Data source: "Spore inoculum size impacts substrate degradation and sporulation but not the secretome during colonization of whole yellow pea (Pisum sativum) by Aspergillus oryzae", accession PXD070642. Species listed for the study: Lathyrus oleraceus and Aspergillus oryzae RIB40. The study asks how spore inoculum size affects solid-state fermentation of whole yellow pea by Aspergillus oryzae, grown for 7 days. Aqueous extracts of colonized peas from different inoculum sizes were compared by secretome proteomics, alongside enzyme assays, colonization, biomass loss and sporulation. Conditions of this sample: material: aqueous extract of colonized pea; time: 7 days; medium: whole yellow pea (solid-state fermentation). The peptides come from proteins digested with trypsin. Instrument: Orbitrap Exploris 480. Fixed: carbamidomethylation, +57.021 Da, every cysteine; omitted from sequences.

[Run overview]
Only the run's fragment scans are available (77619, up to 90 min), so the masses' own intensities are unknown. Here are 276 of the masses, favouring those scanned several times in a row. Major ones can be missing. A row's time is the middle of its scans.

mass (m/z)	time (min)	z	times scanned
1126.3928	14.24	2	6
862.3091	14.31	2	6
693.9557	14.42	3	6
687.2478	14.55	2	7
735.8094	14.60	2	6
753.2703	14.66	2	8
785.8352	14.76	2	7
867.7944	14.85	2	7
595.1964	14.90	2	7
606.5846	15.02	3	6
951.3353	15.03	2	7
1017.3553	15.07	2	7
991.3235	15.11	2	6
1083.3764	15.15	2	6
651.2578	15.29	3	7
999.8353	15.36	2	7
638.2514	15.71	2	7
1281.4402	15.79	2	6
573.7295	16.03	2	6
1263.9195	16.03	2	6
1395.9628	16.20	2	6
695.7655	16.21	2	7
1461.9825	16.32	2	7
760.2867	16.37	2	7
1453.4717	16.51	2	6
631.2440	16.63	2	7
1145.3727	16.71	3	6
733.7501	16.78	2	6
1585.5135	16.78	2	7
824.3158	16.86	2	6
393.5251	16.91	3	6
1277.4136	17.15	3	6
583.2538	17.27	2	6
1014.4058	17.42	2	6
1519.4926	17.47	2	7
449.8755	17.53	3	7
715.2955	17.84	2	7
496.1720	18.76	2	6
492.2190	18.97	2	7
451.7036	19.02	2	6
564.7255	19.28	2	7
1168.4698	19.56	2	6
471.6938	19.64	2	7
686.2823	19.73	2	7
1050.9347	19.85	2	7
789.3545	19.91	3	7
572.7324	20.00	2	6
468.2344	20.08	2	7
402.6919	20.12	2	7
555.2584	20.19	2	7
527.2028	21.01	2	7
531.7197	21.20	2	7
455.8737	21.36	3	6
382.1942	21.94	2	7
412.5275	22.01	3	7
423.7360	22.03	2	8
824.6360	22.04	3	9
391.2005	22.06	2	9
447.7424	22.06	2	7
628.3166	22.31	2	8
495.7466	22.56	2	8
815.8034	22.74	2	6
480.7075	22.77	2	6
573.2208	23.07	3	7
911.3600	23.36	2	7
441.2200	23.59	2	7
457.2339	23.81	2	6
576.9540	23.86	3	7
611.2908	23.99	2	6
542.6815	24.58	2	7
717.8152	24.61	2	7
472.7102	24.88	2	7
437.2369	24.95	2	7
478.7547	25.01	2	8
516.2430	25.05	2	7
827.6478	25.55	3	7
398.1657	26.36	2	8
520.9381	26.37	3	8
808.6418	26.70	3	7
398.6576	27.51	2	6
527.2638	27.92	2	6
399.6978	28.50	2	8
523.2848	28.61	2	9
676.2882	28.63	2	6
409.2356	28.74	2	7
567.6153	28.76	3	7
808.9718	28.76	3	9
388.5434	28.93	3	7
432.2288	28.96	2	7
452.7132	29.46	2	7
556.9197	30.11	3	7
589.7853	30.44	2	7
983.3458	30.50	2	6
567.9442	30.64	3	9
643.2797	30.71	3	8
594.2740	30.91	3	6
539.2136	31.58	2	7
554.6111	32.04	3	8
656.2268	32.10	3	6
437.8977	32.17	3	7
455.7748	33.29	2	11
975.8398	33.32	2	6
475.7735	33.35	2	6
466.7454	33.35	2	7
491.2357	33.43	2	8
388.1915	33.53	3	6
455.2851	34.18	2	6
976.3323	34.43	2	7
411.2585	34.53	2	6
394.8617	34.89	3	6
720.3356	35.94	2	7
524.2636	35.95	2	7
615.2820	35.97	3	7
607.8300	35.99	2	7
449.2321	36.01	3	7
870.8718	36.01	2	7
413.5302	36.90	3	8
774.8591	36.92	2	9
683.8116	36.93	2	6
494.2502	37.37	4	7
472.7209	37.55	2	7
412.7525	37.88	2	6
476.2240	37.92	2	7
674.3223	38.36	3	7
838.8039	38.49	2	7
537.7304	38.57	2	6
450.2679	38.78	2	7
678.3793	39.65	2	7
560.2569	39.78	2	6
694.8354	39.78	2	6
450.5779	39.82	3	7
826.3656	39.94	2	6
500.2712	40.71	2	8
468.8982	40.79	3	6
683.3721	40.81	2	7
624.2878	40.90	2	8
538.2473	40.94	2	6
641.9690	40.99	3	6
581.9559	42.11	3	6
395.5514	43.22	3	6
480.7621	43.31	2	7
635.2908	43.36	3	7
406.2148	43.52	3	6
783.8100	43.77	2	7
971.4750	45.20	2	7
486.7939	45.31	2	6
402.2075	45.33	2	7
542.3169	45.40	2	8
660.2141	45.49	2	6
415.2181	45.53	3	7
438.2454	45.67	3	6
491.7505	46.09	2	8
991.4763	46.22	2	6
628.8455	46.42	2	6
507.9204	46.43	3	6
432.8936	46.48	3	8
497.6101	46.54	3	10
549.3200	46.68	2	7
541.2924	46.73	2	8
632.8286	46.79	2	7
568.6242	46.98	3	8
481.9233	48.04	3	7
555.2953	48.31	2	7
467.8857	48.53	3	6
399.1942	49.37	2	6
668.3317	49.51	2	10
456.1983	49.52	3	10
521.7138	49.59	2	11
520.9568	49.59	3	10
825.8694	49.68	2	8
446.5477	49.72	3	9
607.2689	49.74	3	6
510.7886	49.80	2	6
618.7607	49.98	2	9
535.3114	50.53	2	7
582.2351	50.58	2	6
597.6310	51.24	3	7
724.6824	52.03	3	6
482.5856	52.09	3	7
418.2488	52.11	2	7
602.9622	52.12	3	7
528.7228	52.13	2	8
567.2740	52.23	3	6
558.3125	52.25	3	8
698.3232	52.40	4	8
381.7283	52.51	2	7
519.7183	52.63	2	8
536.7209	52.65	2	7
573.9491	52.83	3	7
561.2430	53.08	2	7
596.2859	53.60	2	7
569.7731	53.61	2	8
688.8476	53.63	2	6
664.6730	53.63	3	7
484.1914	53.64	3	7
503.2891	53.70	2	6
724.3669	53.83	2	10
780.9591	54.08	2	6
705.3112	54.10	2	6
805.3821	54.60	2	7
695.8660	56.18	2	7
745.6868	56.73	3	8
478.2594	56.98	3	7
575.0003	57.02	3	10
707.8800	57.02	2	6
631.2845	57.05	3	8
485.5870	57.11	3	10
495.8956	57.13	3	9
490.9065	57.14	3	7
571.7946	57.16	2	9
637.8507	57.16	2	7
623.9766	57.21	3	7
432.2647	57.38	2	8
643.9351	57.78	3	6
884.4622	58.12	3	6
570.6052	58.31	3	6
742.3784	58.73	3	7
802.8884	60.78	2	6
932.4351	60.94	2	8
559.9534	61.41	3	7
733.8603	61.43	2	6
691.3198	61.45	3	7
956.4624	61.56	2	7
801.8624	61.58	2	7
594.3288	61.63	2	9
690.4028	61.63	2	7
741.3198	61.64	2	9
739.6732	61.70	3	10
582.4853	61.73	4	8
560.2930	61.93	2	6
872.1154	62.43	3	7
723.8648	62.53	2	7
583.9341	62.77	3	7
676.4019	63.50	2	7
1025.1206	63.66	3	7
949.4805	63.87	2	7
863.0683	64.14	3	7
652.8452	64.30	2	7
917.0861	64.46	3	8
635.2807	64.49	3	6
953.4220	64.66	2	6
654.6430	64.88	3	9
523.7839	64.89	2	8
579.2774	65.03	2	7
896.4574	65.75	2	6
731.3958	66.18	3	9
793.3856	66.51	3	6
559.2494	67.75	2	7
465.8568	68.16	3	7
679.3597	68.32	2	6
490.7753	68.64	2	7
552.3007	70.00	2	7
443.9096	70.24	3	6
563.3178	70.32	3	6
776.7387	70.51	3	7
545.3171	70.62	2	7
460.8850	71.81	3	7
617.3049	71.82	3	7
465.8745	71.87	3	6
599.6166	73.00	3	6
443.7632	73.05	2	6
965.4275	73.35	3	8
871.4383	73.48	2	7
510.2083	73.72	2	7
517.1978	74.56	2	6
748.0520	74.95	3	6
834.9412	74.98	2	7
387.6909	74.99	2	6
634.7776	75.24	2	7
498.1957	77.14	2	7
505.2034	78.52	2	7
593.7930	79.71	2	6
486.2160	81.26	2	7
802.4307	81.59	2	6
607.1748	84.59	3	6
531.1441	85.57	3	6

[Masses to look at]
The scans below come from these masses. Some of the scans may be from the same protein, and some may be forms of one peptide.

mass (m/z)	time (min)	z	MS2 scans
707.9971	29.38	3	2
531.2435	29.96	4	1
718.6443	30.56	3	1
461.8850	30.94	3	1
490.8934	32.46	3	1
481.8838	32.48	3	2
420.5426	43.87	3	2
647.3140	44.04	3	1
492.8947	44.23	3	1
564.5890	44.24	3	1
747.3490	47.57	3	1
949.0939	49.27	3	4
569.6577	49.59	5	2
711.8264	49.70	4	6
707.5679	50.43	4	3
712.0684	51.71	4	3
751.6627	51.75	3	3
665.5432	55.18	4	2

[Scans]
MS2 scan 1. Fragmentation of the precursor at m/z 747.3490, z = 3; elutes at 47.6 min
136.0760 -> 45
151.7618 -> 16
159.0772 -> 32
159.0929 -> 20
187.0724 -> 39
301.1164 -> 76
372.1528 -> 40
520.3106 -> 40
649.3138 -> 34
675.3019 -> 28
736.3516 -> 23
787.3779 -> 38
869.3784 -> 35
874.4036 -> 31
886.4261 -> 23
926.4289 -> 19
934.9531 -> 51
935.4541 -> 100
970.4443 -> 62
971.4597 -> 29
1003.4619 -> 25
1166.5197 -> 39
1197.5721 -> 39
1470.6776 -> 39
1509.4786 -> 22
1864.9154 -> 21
Sequences that fit: {"DANAPTTVSWNITGHDANAER": "very likely"}
Fragment annotation: y6 (675.30) | y9 (970.44) | y11 (1197.57) | y13 (1470.68) | y16++ (886.43) | y17++ (934.95) | b2 (187.07) | b3 (301.12) | b4 (372.15) | a2 (159.08) | immonium W (159.09) | y17++ isotope (935.45)

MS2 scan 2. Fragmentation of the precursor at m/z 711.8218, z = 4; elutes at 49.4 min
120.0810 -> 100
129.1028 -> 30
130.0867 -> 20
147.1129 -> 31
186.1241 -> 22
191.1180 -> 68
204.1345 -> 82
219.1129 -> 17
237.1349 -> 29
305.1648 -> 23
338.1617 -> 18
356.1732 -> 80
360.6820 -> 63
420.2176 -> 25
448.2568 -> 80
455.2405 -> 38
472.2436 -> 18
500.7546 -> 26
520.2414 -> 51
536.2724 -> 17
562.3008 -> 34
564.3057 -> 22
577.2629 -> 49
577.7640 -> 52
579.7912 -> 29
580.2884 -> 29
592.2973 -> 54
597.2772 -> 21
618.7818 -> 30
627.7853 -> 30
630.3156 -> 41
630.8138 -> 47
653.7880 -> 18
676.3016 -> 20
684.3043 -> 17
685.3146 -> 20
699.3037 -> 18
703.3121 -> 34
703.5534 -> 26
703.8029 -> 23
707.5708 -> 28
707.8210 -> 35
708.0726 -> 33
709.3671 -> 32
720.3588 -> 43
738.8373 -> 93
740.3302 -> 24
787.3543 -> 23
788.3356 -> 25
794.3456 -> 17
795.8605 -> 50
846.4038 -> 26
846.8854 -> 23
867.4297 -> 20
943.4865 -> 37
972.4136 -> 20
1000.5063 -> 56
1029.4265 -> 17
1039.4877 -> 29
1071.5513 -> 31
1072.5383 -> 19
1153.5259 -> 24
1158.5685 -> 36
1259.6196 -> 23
Sequences that fit: {"AFHVHQFGDNTNGCTSAGPHFNPFGK": "near certain"}
Fragment annotation: y1 (147.11) | y2 (204.13) | y4 (448.26) | y5 (562.30) | y6 (709.37) | y8 (943.49) | y8++ (472.24) | y9 (1000.51) | y9++ (500.75) | y10 (1071.55) | y10++ (536.27) | y11 (1158.57) | y11++ (579.79) | y12 (1259.62) | y12++ (630.32) | y14++ (738.84) | y15++ (795.86) | b2 (219.11) | b3 (356.17) | b4 (455.24) | b5 (592.30) | b6 (720.36) | b6++ (360.68) | b7 (867.43) | b9 (1039.49) | b9++ (520.24) | b10 (1153.53) | b10++ (577.26) | b11++ (627.79) | y1-H2O (129.10) | y1-NH3 (130.09) | y2-H2O (186.12) | y15-NH3++ (787.35) | b3-H2O (338.16) | b11-H2O++ (618.78) | b12-NH3++ (676.30) | a2 (191.12) | a5 (564.31) | parent-NH3++++ (707.57) | HV internal (237.13) | immonium F (120.08) | b10++ isotope (577.76) | y11++ isotope (580.29) | y12++ isotope (630.81) | parent-NH3++++ isotope (707.82) | parent-NH3++++ 2nd isotope (708.07)

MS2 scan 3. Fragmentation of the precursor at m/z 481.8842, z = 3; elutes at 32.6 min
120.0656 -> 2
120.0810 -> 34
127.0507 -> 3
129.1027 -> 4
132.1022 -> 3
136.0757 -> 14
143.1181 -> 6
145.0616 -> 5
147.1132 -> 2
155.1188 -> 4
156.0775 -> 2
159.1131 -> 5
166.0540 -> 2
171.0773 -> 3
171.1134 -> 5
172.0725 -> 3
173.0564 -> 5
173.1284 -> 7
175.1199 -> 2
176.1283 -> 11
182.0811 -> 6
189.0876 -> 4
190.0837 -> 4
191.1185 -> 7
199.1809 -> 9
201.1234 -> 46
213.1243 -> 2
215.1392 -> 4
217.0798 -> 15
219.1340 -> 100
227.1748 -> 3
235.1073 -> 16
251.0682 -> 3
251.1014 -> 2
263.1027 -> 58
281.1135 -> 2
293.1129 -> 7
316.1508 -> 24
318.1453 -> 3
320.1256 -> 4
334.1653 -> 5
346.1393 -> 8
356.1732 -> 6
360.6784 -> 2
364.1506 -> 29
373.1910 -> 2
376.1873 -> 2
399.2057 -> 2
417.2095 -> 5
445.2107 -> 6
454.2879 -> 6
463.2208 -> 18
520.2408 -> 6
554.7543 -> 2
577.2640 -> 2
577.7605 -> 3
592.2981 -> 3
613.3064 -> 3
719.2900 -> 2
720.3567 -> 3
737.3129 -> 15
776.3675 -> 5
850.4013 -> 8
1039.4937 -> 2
Relative to scan 2, this peptide measures about 1400.63 Da lighter. Recurring here: that scan's b3, b5, b6, b6++, b9, b9++ and b10++.
Sequences that fit: {"AFHVHQFGDNTNG": "likely"}
Fragment annotation: y2 (190.08) | b3 (356.17) | b5 (592.30) | b6 (720.36) | b6++ (360.68) | b9 (1039.49) | b9++ (520.24) | b10++ (577.26) | y2-H2O (172.07) | y2-NH3 (173.06) | b7-NH3 (850.40) | a2 (191.12) | immonium F (120.08) | b10++ isotope (577.76)

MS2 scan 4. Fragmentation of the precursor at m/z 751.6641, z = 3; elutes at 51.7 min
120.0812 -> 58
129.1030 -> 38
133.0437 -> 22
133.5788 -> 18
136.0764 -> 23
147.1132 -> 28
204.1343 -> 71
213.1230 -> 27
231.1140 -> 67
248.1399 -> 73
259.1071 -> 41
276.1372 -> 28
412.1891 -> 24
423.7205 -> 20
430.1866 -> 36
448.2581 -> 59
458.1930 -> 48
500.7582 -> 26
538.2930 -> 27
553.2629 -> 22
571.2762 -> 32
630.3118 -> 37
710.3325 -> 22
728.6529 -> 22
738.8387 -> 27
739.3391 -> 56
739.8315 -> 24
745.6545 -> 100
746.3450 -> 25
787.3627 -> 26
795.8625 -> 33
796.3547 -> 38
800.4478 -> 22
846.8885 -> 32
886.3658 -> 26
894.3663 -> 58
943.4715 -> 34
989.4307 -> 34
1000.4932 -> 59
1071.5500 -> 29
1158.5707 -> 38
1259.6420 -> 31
Against scan 2, this peptide measures about 591.29 Da lighter. Recurring here: scan 2's y8, y9, y9++, y10, y11, y12++, y14++ and y15++. Moved by the same mass: scan 2's b7 to 276.14 (b2 here).
Sequences that fit: {"QFGDNTNGCTSAGPHFNPFGK": "near certain"}
Fragment annotation: y1 (147.11) | y2 (204.13) | y4 (448.26) | y7++ (423.72) | y8 (943.47) | y9 (1000.49) | y9++ (500.76) | y10 (1071.55) | y11 (1158.57) | y12++ (630.31) | y13++ (710.33) | y14++ (738.84) | y15++ (795.86) | y19++ (989.43) | b2 (276.14) | y1-H2O (129.10) | y11-NH3++ (571.28) | b2-NH3 (259.11) | b17-H2O++ (894.37) | a2 (248.14) | parent-H2O+++ (745.65) | immonium F (120.08) | immonium C(cam) (133.04)

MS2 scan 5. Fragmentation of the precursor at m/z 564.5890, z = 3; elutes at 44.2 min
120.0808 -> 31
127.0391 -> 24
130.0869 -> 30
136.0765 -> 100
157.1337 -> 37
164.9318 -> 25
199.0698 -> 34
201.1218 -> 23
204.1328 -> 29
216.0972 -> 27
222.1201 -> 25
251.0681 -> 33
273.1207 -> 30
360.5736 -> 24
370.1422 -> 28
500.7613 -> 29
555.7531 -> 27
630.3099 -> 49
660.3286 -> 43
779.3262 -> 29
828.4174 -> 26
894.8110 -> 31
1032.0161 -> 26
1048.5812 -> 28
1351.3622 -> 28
Against scan 4, the neutral mass is about 561.23 Da lighter. Recurring here: scan 4's y2, y9++ and y12++.
Sequences that fit: {"TNGCTSAGPHFNPFGK": "very likely"}
Fragment annotation: y2 (204.13) | y9++ (500.76) | y12++ (630.31) | b2 (216.10) | b3 (273.12) | y1-NH3 (130.09) | b2-NH3 (199.07) | immonium F (120.08)

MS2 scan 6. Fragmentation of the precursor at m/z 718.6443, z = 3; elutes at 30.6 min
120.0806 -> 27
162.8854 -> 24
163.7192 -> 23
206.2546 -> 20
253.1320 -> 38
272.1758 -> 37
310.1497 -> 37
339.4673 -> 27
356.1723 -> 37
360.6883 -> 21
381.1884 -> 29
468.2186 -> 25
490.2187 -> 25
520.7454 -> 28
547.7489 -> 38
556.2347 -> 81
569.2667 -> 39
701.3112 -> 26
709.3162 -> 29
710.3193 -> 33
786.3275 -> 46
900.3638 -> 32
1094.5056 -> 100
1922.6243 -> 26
Against scan 2, the neutral mass is about 690.35 Da lighter. The peaks in common include that scan's b3 and b6++. Shifted by that mass: that scan's y8 to 253.13 (y2 here), y11 to 468.22 (y5 here), y12 to 569.27 (y6 here).
Sequences that fit: {"AFHVHQFGDNTNGCTSAGPH": "very likely"}
Fragment annotation: y2 (253.13) | y3 (310.15) | y4 (381.19) | y5 (468.22) | y6 (569.27) | y8 (786.33) | y9 (900.36) | b3 (356.17) | b6++ (360.69) | immonium F (120.08)

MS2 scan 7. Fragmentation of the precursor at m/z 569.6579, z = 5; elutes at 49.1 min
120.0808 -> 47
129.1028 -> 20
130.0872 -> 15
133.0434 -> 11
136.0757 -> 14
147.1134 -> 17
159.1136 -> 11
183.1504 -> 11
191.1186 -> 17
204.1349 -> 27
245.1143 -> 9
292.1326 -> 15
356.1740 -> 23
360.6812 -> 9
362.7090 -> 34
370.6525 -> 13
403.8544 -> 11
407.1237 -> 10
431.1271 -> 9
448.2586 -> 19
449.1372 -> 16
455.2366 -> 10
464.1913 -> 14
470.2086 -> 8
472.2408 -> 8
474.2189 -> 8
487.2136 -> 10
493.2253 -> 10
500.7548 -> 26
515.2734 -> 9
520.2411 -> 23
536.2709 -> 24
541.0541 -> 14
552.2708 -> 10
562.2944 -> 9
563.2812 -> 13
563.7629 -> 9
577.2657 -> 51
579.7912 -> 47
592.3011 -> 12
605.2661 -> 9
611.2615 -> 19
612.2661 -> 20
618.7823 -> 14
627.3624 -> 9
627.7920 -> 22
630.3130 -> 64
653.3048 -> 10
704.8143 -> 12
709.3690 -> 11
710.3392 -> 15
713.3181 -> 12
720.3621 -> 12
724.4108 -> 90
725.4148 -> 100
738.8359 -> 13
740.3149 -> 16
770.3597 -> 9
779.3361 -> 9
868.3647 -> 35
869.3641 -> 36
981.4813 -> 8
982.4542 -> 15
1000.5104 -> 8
Same neutral mass as scan 2, at another charge and at about the same time. The peaks in common include scan 2's y6, y8++, y9, y9++, y10++, y11++, y12++ and y14++.
Sequences that fit: {"AFHVHQFGDNTNGCTSAGPHFNPFGK": "near certain"}
Fragment annotation: y1 (147.11) | y2 (204.13) | y4 (448.26) | y5 (562.29) | y6 (709.37) | y8++ (472.24) | y9 (1000.51) | y9++ (500.75) | y10++ (536.27) | y11++ (579.79) | y12++ (630.31) | y13++ (710.34) | y14++ (738.84) | b3 (356.17) | b4 (455.24) | b5 (592.30) | b6 (720.36) | b6++ (360.68) | b9++ (520.24) | b10++ (577.27) | b11++ (627.79) | b13++ (713.32) | y1-H2O (129.10) | y1-NH3 (130.09) | b11-H2O++ (618.78) | b13-NH3++ (704.81) | a2 (191.12) | immonium F (120.08) | immonium C(cam) (133.04)

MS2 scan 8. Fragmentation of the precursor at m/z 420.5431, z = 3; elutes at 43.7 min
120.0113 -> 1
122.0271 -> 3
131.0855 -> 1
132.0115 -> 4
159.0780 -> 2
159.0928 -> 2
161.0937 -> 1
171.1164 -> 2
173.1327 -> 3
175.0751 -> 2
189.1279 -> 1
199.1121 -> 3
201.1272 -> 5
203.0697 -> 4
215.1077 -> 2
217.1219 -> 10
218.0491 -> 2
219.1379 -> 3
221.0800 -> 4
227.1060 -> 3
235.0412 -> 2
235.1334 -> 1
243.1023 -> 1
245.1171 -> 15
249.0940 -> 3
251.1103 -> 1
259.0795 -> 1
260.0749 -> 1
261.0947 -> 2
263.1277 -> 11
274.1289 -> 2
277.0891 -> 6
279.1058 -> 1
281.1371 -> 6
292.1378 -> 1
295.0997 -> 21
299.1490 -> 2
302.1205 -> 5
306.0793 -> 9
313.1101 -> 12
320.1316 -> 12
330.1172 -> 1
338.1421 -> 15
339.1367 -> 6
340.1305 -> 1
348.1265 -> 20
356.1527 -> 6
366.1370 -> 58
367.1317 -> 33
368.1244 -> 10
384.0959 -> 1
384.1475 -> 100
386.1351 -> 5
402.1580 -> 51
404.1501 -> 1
Sequences that fit: {"TSAGPHFNPFGK": "toss-up"}
Fragment annotation: a2 (161.09)

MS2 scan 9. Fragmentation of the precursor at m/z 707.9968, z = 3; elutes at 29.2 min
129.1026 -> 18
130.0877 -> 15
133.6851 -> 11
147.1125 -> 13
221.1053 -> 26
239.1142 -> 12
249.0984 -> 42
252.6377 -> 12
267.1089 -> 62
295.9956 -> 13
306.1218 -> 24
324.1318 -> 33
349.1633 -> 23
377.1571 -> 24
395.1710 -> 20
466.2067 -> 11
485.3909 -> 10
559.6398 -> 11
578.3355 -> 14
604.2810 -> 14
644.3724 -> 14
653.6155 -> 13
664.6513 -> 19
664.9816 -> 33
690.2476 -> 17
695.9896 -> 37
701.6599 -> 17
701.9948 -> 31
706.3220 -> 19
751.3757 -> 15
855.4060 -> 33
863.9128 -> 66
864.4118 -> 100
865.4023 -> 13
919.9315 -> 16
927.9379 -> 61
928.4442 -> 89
Sequences that fit: {"EHGAPEDENRHVGDLGNFK at M+1": "very likely"}
Fragment annotation: y1 (147.11) | y5 (578.34) | y15++ (863.91) | y17++ (927.94) | y18+++ (664.65) | b2 (267.11) | b3 (324.13) | b4 (395.17) | y1-H2O (129.10) | y1-NH3 (130.09) | y15-NH3++ (855.41) | b2-H2O (249.10) | b3-H2O (306.12) | b4-H2O (377.16) | a2 (239.11) | parent-H2O+++ (701.66) | parent-NH3+++ (701.99) | y18+++ isotope (664.98) | y15++ isotope (864.41) | y17++ isotope (928.44)

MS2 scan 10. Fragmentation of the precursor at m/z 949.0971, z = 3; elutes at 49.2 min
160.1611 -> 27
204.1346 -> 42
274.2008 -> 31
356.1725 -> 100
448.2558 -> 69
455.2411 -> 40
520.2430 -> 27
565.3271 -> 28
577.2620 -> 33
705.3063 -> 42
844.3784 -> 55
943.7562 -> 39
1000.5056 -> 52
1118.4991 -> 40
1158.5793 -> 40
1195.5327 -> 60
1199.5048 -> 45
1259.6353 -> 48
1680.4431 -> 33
Sequences that fit: {"AFHVHQFGDNTNGCTSAGPHFNPFGK at M+1": "very likely", "AFHVHQFGDNTN(deam)GCTSAGPHFNPFGK": "long shot"}
Fragment annotation (best match): y2 (204.13) | y4 (448.26) | y9 (1000.51) | y11 (1158.58) | y12 (1259.64) | y22++ (1195.53) | b3 (356.17) | b4 (455.24) | b9++ (520.24) | b10++ (577.26) | y21-NH3++ (1118.50)

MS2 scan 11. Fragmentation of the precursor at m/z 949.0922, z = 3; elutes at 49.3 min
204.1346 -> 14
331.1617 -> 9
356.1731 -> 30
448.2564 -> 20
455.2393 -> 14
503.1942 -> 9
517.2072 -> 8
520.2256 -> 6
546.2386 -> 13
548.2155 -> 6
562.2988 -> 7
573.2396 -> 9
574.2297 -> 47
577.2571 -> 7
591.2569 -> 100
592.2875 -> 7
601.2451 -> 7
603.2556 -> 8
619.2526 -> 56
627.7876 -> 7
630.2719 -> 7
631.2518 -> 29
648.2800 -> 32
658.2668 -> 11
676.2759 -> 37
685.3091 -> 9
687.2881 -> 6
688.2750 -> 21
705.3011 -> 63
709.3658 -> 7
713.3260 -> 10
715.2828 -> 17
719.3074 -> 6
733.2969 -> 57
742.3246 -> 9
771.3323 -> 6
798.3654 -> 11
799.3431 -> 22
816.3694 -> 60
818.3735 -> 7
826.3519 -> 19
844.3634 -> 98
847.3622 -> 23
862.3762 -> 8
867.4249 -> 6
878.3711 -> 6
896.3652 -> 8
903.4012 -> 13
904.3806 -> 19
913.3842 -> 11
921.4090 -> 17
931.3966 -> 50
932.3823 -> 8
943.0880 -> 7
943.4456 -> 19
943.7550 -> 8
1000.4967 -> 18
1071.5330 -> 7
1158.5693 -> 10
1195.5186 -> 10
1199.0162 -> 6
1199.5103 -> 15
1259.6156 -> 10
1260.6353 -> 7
Sequences that fit: {"AFHVHQFGDNTNGCTSAGPHFNPFGK at M+1": "very likely"}
Fragment annotation: y2 (204.13) | y4 (448.26) | y5 (562.30) | y6 (709.37) | y9 (1000.50) | y10 (1071.53) | y11 (1158.57) | y12 (1259.62) | y17++ (903.40) | y22++ (1195.52) | b3 (356.17) | b4 (455.24) | b7 (867.42) | b10++ (577.26) | b11++ (627.79) | b13++ (713.33) | b22++ (1199.02) | b16-H2O++ (878.37) | parent-NH3+++ (943.09) | b22++ isotope (1199.51)

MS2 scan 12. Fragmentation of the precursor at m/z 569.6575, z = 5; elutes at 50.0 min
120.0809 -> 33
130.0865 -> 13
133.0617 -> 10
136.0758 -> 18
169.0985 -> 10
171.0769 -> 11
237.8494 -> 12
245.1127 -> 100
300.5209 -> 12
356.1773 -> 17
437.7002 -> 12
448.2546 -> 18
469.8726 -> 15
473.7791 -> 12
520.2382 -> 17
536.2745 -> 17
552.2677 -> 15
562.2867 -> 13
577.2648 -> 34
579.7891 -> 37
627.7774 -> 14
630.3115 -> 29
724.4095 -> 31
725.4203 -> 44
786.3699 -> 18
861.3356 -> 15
The same precursor as scan 7. The peaks in common include scan 7's b3, b9++, b10++, b11++, y4, y10++, y11++ and y12++.
Sequences that fit: {"AFHVHQFGDNTNGCTSAGPHFNPFGK": "very likely"}
Fragment annotation: y4 (448.25) | y10++ (536.27) | y11++ (579.79) | y12++ (630.31) | b3 (356.18) | b9++ (520.24) | b10++ (577.26) | b11++ (627.78) | y1-NH3 (130.09) | immonium F (120.08)

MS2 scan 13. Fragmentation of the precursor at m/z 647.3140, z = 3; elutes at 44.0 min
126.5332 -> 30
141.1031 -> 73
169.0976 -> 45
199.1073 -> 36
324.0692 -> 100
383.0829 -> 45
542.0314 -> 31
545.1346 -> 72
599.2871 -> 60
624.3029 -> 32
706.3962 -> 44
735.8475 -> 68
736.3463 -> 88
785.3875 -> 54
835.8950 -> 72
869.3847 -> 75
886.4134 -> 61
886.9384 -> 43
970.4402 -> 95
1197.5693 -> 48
Compared with scan 1, the neutral mass is about 300.11 Da lighter. Recurring here: that scan's y9, y11 and y16++.
Sequences that fit: {"APTTVSWNITGHDANAER": "very likely"}
Fragment annotation: y8 (869.38) | y9 (970.44) | y11 (1197.57) | y11++ (599.29) | y13++ (735.85) | y14++ (785.39) | y15++ (835.90) | y16++ (886.41) | b2 (169.10) | b12-H2O++ (624.30) | a2 (141.10) | PT internal (199.11) | y13++ isotope (736.35)

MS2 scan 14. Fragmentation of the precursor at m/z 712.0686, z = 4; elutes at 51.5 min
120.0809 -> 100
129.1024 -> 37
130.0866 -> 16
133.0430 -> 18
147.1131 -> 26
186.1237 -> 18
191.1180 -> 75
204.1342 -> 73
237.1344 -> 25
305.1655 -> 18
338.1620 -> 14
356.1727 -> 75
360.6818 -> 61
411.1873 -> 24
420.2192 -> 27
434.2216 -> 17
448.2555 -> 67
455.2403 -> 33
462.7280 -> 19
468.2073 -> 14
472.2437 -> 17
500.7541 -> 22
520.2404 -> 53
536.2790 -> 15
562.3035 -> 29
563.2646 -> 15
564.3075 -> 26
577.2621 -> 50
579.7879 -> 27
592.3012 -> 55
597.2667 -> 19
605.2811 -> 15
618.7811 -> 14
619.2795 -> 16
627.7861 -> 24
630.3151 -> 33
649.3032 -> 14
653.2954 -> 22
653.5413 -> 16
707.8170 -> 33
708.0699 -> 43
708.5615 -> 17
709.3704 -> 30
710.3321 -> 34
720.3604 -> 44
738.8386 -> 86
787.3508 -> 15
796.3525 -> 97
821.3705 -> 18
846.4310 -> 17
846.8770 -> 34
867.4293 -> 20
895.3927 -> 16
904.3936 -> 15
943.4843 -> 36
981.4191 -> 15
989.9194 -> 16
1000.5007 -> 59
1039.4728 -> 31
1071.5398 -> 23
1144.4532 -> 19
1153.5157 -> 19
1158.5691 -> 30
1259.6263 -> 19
Relative to scan 2, the neutral mass is about 0.99 Da heavier. The peaks in common include scan 2's y9++, y10, y10++, y11, y11++, y12, y12++ and y14++. Moved by the same mass, divided by the ion's charge: that scan's y15++ to 796.35.
Sequences that fit: {"AFHVHQFGDNTN(deam)GCTSAGPHFNPFGK": "near certain"}
Fragment annotation: y1 (147.11) | y2 (204.13) | y4 (448.26) | y5 (562.30) | y6 (709.37) | y7 (846.43) | y8 (943.48) | y8++ (472.24) | y9 (1000.50) | y9++ (500.75) | y10 (1071.54) | y10++ (536.28) | y11 (1158.57) | y11++ (579.79) | y12 (1259.63) | y12++ (630.32) | y13++ (710.33) | y14++ (738.84) | y15++ (796.35) | y16++ (846.88) | y19++ (989.92) | b3 (356.17) | b4 (455.24) | b5 (592.30) | b6 (720.36) | b6++ (360.68) | b7 (867.43) | b7++ (434.22) | b8++ (462.73) | b9 (1039.47) | b9++ (520.24) | b10 (1153.52) | b10++ (577.26) | b11++ (627.79) | y1-H2O (129.10) | y1-NH3 (130.09) | y2-H2O (186.12) | y15-H2O++ (787.35) | y17-NH3++ (895.39) | y19-NH3++ (981.42) | b3-H2O (338.16) | b11-H2O++ (618.78) | b11-NH3++ (619.28) | a2 (191.12) | a5 (564.31) | parent-NH3++++ (707.82) | HV internal (237.13) | immonium F (120.08) | immonium C(cam) (133.04) | parent-NH3++++ isotope (708.07)

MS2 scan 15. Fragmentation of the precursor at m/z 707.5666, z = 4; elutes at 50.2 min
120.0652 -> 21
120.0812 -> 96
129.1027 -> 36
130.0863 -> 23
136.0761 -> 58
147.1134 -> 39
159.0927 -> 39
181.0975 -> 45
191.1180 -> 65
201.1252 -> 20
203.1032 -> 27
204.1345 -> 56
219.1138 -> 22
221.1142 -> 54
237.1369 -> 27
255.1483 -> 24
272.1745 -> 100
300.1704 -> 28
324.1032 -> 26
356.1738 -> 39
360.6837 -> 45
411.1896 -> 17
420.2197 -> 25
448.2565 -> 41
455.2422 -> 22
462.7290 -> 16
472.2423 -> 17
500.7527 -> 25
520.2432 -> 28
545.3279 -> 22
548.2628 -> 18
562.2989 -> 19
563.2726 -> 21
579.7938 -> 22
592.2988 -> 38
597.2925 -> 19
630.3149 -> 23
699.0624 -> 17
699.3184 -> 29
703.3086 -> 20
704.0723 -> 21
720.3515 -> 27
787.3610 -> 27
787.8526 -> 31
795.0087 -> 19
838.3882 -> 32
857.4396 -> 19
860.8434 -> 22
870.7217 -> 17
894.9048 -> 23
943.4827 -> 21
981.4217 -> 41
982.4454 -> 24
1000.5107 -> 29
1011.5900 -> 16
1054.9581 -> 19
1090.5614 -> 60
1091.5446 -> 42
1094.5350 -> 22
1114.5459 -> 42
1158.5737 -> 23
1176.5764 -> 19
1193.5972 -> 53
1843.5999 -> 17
Against scan 12, this peptide measures about 17.01 Da lighter. Shared peaks include scan 12's b3, b9++, y4, y11++ and y12++.
Sequences that fit: {"AFHVHQFGDNTN(-nh3)GCTSAGPHFNPFGK": "toss-up", "AFHVHQFGDN(-nh3)TNGCTSAGPHFNPFGK": "long shot"}
Fragment annotation (best match): y1 (147.11) | y2 (204.13) | y4 (448.26) | y5 (562.30) | y8 (943.48) | y8++ (472.24) | y9 (1000.51) | y9++ (500.75) | y11 (1158.57) | y11++ (579.79) | y12++ (630.31) | y15++ (787.36) | y17++ (894.90) | y20+++ (703.31) | b2 (219.11) | b3 (356.17) | b4 (455.24) | b5 (592.30) | b6 (720.35) | b6++ (360.68) | b8++ (462.73) | b9++ (520.24) | y1-H2O (129.10) | y1-NH3 (130.09) | a2 (191.12) | HV internal (237.14) | immonium F (120.08)

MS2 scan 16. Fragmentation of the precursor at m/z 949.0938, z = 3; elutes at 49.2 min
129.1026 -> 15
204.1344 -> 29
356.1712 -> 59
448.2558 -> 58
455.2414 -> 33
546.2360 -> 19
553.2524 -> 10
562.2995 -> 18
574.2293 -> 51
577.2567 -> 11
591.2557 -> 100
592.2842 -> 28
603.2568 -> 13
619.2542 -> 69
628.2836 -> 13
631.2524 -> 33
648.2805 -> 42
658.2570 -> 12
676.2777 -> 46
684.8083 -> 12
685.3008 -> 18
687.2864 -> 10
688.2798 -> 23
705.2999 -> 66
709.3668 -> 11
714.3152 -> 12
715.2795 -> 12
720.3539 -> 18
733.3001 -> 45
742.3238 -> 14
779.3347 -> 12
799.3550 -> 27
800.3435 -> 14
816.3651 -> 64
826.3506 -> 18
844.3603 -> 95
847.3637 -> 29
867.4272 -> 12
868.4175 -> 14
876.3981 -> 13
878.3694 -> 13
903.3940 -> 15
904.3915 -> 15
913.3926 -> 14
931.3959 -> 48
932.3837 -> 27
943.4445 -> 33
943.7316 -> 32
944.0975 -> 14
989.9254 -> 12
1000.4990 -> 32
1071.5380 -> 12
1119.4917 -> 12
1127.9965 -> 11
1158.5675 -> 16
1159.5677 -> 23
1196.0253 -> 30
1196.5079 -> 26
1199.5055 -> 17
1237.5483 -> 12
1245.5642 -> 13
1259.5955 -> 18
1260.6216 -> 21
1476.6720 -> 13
The same neutral mass as scan 14, at another charge, but 2 min earlier. Recurring here: that scan's y2, y4, y5, y6, y9, y10, y11 and y19++.
Sequences that fit: {"AFHVHQFGDNTN(deam)GCTSAGPHFNPFGK": "toss-up", "AFHVHQFGDN(deam)TNGCTSAGPHFNPFGK": "long shot"}
Fragment annotation (best match): y2 (204.13) | y4 (448.26) | y5 (562.30) | y6 (709.37) | y9 (1000.50) | y10 (1071.54) | y11 (1158.57) | y14 (1476.67) | y19++ (989.93) | y22++ (1196.03) | y23++ (1245.56) | b3 (356.17) | b4 (455.24) | b6 (720.35) | b7 (867.43) | b10++ (577.26) | b12++ (685.30) | b15++ (844.36) | b22++ (1199.51) | y1-H2O (129.10) | b11-NH3 (1237.55) | b13-NH3++ (705.30)

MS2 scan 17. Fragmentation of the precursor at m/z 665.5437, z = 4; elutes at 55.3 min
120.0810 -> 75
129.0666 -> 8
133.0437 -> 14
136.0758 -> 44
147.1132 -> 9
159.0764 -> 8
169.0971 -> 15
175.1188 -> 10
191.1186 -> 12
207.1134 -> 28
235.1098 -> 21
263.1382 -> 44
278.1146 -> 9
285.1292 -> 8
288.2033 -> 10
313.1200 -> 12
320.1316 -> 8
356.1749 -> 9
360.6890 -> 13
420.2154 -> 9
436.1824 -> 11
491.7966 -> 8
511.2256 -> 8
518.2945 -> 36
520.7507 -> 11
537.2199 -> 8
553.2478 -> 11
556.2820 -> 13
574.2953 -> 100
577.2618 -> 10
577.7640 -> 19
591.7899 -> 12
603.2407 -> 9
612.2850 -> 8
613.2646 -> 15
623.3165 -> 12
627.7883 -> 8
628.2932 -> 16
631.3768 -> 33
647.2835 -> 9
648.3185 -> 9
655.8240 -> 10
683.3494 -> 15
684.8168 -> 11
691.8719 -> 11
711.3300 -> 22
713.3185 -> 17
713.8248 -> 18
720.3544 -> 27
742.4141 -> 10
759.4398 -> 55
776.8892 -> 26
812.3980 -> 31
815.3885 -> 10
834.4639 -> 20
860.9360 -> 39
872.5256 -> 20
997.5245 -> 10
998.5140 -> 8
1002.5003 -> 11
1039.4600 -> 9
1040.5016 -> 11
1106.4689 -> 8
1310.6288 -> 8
Against scan 12, the neutral mass is about 185.11 Da lighter. Recurring here: that scan's b3, b10++ and b11++.
Sequences that fit: {"AFHVHQFGDNTNGCTSAGPHFNPF": "very likely"}
Fragment annotation: y2 (263.14) | y7 (815.39) | b3 (356.17) | b6 (720.35) | b6++ (360.69) | b9 (1039.46) | b10++ (577.26) | b11++ (627.79) | b12++ (684.82) | b13++ (713.32) | b5-H2O (574.30) | b9-H2O++ (511.23) | a2 (191.12) | immonium F (120.08) | immonium C(cam) (133.04) | b13++ isotope (713.82)

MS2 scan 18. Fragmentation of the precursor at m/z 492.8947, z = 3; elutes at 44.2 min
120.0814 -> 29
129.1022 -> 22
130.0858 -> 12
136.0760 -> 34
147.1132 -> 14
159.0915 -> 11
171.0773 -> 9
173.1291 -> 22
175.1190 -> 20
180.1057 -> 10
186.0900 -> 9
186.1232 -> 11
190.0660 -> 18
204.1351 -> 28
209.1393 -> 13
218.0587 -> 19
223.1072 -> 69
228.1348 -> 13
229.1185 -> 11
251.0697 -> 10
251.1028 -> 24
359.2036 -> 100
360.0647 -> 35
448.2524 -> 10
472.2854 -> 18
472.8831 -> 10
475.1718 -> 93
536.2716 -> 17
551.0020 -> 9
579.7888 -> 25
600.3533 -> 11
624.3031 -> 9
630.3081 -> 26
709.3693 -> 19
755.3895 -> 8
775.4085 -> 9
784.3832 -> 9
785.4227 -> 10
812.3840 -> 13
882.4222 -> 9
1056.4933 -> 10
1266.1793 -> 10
Against scan 4, this peptide measures about 776.31 Da lighter. Shared peaks include scan 4's y1, y2, y4 and y12++.
Sequences that fit: {"GCTSAGPHFNPFGK": "near certain"}
Fragment annotation: y1 (147.11) | y2 (204.14) | y4 (448.25) | y6 (709.37) | y10++ (536.27) | y11++ (579.79) | y12++ (630.31) | b2 (218.06) | y1-H2O (129.10) | y1-NH3 (130.09) | y2-H2O (186.12) | a2 (190.07) | immonium F (120.08)

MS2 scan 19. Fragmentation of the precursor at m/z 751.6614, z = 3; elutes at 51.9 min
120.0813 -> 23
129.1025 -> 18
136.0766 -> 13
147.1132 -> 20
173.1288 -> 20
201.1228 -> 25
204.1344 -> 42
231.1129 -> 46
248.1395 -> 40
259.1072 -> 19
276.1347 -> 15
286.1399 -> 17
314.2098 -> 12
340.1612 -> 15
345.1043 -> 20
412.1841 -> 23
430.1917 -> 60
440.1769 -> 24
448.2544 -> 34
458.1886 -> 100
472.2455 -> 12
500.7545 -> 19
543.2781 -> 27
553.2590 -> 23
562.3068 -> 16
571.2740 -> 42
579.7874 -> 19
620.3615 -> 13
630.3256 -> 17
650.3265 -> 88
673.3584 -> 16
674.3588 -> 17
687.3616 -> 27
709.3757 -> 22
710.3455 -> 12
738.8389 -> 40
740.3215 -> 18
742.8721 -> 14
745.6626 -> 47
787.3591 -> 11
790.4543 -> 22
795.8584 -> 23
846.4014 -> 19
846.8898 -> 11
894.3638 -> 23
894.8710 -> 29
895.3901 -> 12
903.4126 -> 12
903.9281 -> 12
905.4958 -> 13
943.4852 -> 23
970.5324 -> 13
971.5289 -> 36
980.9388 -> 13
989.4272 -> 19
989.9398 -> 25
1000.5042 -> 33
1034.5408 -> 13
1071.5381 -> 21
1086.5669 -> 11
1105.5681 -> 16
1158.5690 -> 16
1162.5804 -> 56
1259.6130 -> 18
Same precursor as scan 4 and at about the same time. The peaks in common include that scan's y8, y9, y9++, y10, y11, y14++, y15++ and y19++.
Sequences that fit: {"QFGDNTNGCTSAGPHFNPFGK": "near certain"}
Fragment annotation: y1 (147.11) | y2 (204.13) | y4 (448.25) | y5 (562.31) | y6 (709.38) | y8 (943.49) | y8++ (472.25) | y9 (1000.50) | y9++ (500.75) | y10 (1071.54) | y11 (1158.57) | y11++ (579.79) | y12 (1259.61) | y14++ (738.84) | y15++ (795.86) | y17++ (903.41) | y19++ (989.43) | b2 (276.13) | y1-H2O (129.10) | y11-NH3++ (571.27) | y15-NH3++ (787.36) | b2-NH3 (259.11) | b17-H2O++ (894.36) | b17-NH3++ (894.87) | a2 (248.14) | parent-H2O+++ (745.66) | immonium F (120.08)

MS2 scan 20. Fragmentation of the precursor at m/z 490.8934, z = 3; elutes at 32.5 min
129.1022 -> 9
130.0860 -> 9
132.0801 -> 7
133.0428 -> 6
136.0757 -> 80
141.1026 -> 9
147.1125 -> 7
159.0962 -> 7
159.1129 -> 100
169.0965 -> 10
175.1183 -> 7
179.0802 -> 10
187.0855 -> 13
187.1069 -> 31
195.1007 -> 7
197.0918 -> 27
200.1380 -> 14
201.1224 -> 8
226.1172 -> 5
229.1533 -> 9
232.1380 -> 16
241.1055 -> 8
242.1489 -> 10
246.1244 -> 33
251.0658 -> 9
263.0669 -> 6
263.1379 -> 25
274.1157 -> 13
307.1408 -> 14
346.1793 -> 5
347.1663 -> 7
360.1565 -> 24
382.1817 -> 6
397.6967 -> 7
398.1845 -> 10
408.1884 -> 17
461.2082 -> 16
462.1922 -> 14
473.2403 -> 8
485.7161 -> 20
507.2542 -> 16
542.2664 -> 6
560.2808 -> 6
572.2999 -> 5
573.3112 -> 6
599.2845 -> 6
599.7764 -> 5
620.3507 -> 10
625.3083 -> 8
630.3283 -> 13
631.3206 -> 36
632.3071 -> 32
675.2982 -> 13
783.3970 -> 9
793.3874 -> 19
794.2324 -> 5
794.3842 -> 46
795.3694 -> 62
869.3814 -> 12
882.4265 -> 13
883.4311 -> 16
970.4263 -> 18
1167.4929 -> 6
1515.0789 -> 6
Against scan 13, the neutral mass is about 469.26 Da lighter. The peaks in common include scan 13's y8, y9 and y11++.
Sequences that fit: {"SWNITGHDANAER": "very likely"}
Fragment annotation: y1 (175.12) | y5 (560.28) | y6 (675.30) | y8 (869.38) | y9 (970.43) | y9++ (485.72) | y10++ (542.27) | y11++ (599.28) | b2 (274.12) | b11 (1167.49) | a2 (246.12)

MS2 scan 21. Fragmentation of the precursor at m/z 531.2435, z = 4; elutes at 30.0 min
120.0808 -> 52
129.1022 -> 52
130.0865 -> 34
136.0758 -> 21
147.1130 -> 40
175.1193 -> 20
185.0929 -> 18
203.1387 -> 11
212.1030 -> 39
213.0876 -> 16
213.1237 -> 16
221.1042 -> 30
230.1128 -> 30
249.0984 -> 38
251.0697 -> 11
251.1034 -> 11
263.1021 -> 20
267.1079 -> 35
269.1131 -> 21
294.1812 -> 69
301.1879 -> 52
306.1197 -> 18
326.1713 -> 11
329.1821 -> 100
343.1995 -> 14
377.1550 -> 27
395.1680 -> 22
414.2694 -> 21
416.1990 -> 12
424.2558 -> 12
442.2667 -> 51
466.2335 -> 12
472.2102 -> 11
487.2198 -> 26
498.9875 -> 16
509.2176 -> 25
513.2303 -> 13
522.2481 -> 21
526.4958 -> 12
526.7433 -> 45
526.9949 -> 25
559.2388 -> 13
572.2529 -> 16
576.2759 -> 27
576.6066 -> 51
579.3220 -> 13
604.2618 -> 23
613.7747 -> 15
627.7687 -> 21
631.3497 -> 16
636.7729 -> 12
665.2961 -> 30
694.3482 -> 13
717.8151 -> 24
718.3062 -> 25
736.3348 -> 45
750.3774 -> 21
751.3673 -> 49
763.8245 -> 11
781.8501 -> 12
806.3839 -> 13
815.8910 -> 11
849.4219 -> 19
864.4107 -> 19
Sequences that fit: {"EHGAPEDENRHVGDLGN(deam)FK": "near certain"}
Fragment annotation: y1 (147.11) | y2 (294.18) | y4 (466.23) | y5 (579.32) | y6 (694.35) | y7 (751.37) | y14++ (815.89) | y15++ (864.41) | y15+++ (576.61) | y18++++ (498.99) | b2 (267.11) | b4 (395.17) | b11++ (636.77) | y1-H2O (129.10) | y1-NH3 (130.09) | b2-H2O (249.10) | b3-H2O (306.12) | b4-H2O (377.16) | b10-H2O++ (559.24) | b11-H2O++ (627.77) | b14-NH3++ (763.82) | parent-H2O++++ (526.74) | parent-NH3++++ (526.99) | immonium F (120.08)

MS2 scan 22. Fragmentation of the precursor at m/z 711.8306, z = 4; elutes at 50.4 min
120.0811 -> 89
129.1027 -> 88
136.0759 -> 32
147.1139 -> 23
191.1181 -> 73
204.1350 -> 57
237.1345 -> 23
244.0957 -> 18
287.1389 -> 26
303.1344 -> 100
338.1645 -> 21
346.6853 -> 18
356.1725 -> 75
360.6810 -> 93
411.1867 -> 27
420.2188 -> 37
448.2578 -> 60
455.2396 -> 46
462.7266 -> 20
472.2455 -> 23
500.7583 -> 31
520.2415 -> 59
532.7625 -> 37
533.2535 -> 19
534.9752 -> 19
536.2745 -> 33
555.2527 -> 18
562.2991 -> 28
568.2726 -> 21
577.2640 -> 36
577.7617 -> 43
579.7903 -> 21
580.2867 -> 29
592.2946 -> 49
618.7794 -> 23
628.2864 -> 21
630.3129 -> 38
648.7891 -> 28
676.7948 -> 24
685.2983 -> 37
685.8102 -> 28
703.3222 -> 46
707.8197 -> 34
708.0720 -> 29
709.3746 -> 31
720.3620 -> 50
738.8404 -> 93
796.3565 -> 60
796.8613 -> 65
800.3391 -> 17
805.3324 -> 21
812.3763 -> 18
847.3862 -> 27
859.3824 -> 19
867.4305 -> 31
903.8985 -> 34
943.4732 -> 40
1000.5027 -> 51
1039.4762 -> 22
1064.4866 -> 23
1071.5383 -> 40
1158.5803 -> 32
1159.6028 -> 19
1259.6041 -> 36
Same precursor as scan 2. Shared peaks include scan 2's y9++, y10, y10++, y11, y11++, y12, y12++ and y14++.
Sequences that fit: {"AFHVHQFGDNTNGCTSAGPHFNPFGK": "very likely"}
Fragment annotation: y1 (147.11) | y2 (204.14) | y4 (448.26) | y5 (562.30) | y6 (709.37) | y8 (943.47) | y8++ (472.25) | y9 (1000.50) | y9++ (500.76) | y10 (1071.54) | y10++ (536.27) | y11 (1158.58) | y11++ (579.79) | y12 (1259.60) | y12++ (630.31) | y14++ (738.84) | b3 (356.17) | b4 (455.24) | b5 (592.29) | b6 (720.36) | b6++ (360.68) | b7 (867.43) | b8++ (462.73) | b9 (1039.48) | b9++ (520.24) | b10++ (577.26) | y1-H2O (129.10) | b3-H2O (338.16) | b6-NH3 (703.32) | b11-H2O++ (618.78) | a2 (191.12) | HV internal (237.13) | immonium F (120.08) | b10++ isotope (577.76) | y11++ isotope (580.29)

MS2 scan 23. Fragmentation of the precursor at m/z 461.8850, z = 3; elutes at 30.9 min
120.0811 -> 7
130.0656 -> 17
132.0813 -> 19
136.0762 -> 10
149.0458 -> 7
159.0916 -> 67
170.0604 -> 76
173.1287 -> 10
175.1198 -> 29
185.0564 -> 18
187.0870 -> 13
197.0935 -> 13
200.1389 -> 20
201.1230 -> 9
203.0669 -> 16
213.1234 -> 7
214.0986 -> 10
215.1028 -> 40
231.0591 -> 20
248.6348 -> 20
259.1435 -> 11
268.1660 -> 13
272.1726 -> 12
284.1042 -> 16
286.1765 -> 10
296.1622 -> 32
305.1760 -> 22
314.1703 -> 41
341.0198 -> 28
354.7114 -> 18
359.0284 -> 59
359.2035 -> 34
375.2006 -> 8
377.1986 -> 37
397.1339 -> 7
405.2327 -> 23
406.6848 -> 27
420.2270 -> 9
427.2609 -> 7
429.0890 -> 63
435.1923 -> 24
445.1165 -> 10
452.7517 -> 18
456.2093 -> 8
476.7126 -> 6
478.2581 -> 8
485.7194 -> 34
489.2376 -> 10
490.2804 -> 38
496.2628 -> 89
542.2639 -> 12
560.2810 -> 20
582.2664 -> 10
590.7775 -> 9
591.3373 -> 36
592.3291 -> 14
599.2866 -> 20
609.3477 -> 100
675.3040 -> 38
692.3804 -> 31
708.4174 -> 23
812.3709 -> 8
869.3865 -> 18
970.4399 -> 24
Relative to scan 20, this peptide measures about 87.03 Da lighter. The peaks in common include scan 20's y1, y5, y6, y8, y9, y9++, y10++ and y11++.
Sequences that fit: {"WNITGHDANAER": "near certain"}
Fragment annotation: y1 (175.12) | y3 (375.20) | y4 (489.24) | y5 (560.28) | y6 (675.30) | y7 (812.37) | y7++ (406.68) | y8 (869.39) | y8++ (435.19) | y9 (970.44) | y9++ (485.72) | y10++ (542.26) | y11++ (599.29) | y9-H2O++ (476.71) | y11-NH3++ (590.78) | b2-NH3 (284.10) | parent-NH3+++ (456.21) | immonium W (159.09)

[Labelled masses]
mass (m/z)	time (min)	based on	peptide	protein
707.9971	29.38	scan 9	EHGAPEDENRHVGDLGNFK at M+1	sodC
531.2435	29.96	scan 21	EHGAPEDENRHVGDLGN(deam)FK	sodC
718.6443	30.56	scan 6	AFHVHQFGDNTNGCTSAGPH	sodC
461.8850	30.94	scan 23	WNITGHDANAER	sodC
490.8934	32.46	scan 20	SWNITGHDANAER	sodC
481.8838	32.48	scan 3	AFHVHQFGDNTNG (uncertain)	sodC, if the peptide is right
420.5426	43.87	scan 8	TSAGPHFNPFGK (uncertain)	sodC, if the peptide is right
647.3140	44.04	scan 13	APTTVSWNITGHDANAER	sodC
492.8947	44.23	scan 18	GCTSAGPHFNPFGK	sodC
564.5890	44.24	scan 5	TNGCTSAGPHFNPFGK	sodC
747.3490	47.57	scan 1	DANAPTTVSWNITGHDANAER	sodC
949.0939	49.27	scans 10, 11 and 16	AFHVHQFGDNTNGCTSAGPHFNPFGK at M+1	sodC
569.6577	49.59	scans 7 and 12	AFHVHQFGDNTNGCTSAGPHFNPFGK	sodC
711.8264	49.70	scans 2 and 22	AFHVHQFGDNTNGCTSAGPHFNPFGK	sodC
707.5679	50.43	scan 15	AFHVHQFGDNTN(-nh3)GCTSAGPHFNPFGK (uncertain)	sodC, if the peptide is right
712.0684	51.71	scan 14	AFHVHQFGDNTN(deam)GCTSAGPHFNPFGK	sodC
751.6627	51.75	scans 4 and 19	QFGDNTNGCTSAGPHFNPFGK	sodC
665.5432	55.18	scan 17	AFHVHQFGDNTNGCTSAGPHFNPF	sodC

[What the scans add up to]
- Scans 1, 2, 4, 5, 6, 7, 9, 10, 11, 12, 13, 14, 17, 18, 19, 20, 21, 22 and 23: 11 peptides of Superoxide dismutase [Cu-Zn] (sodC, Q877B5). These scans cover residues 24-89 of its 154 residues. Scans 3, 8, 15 and 16 may belong here too.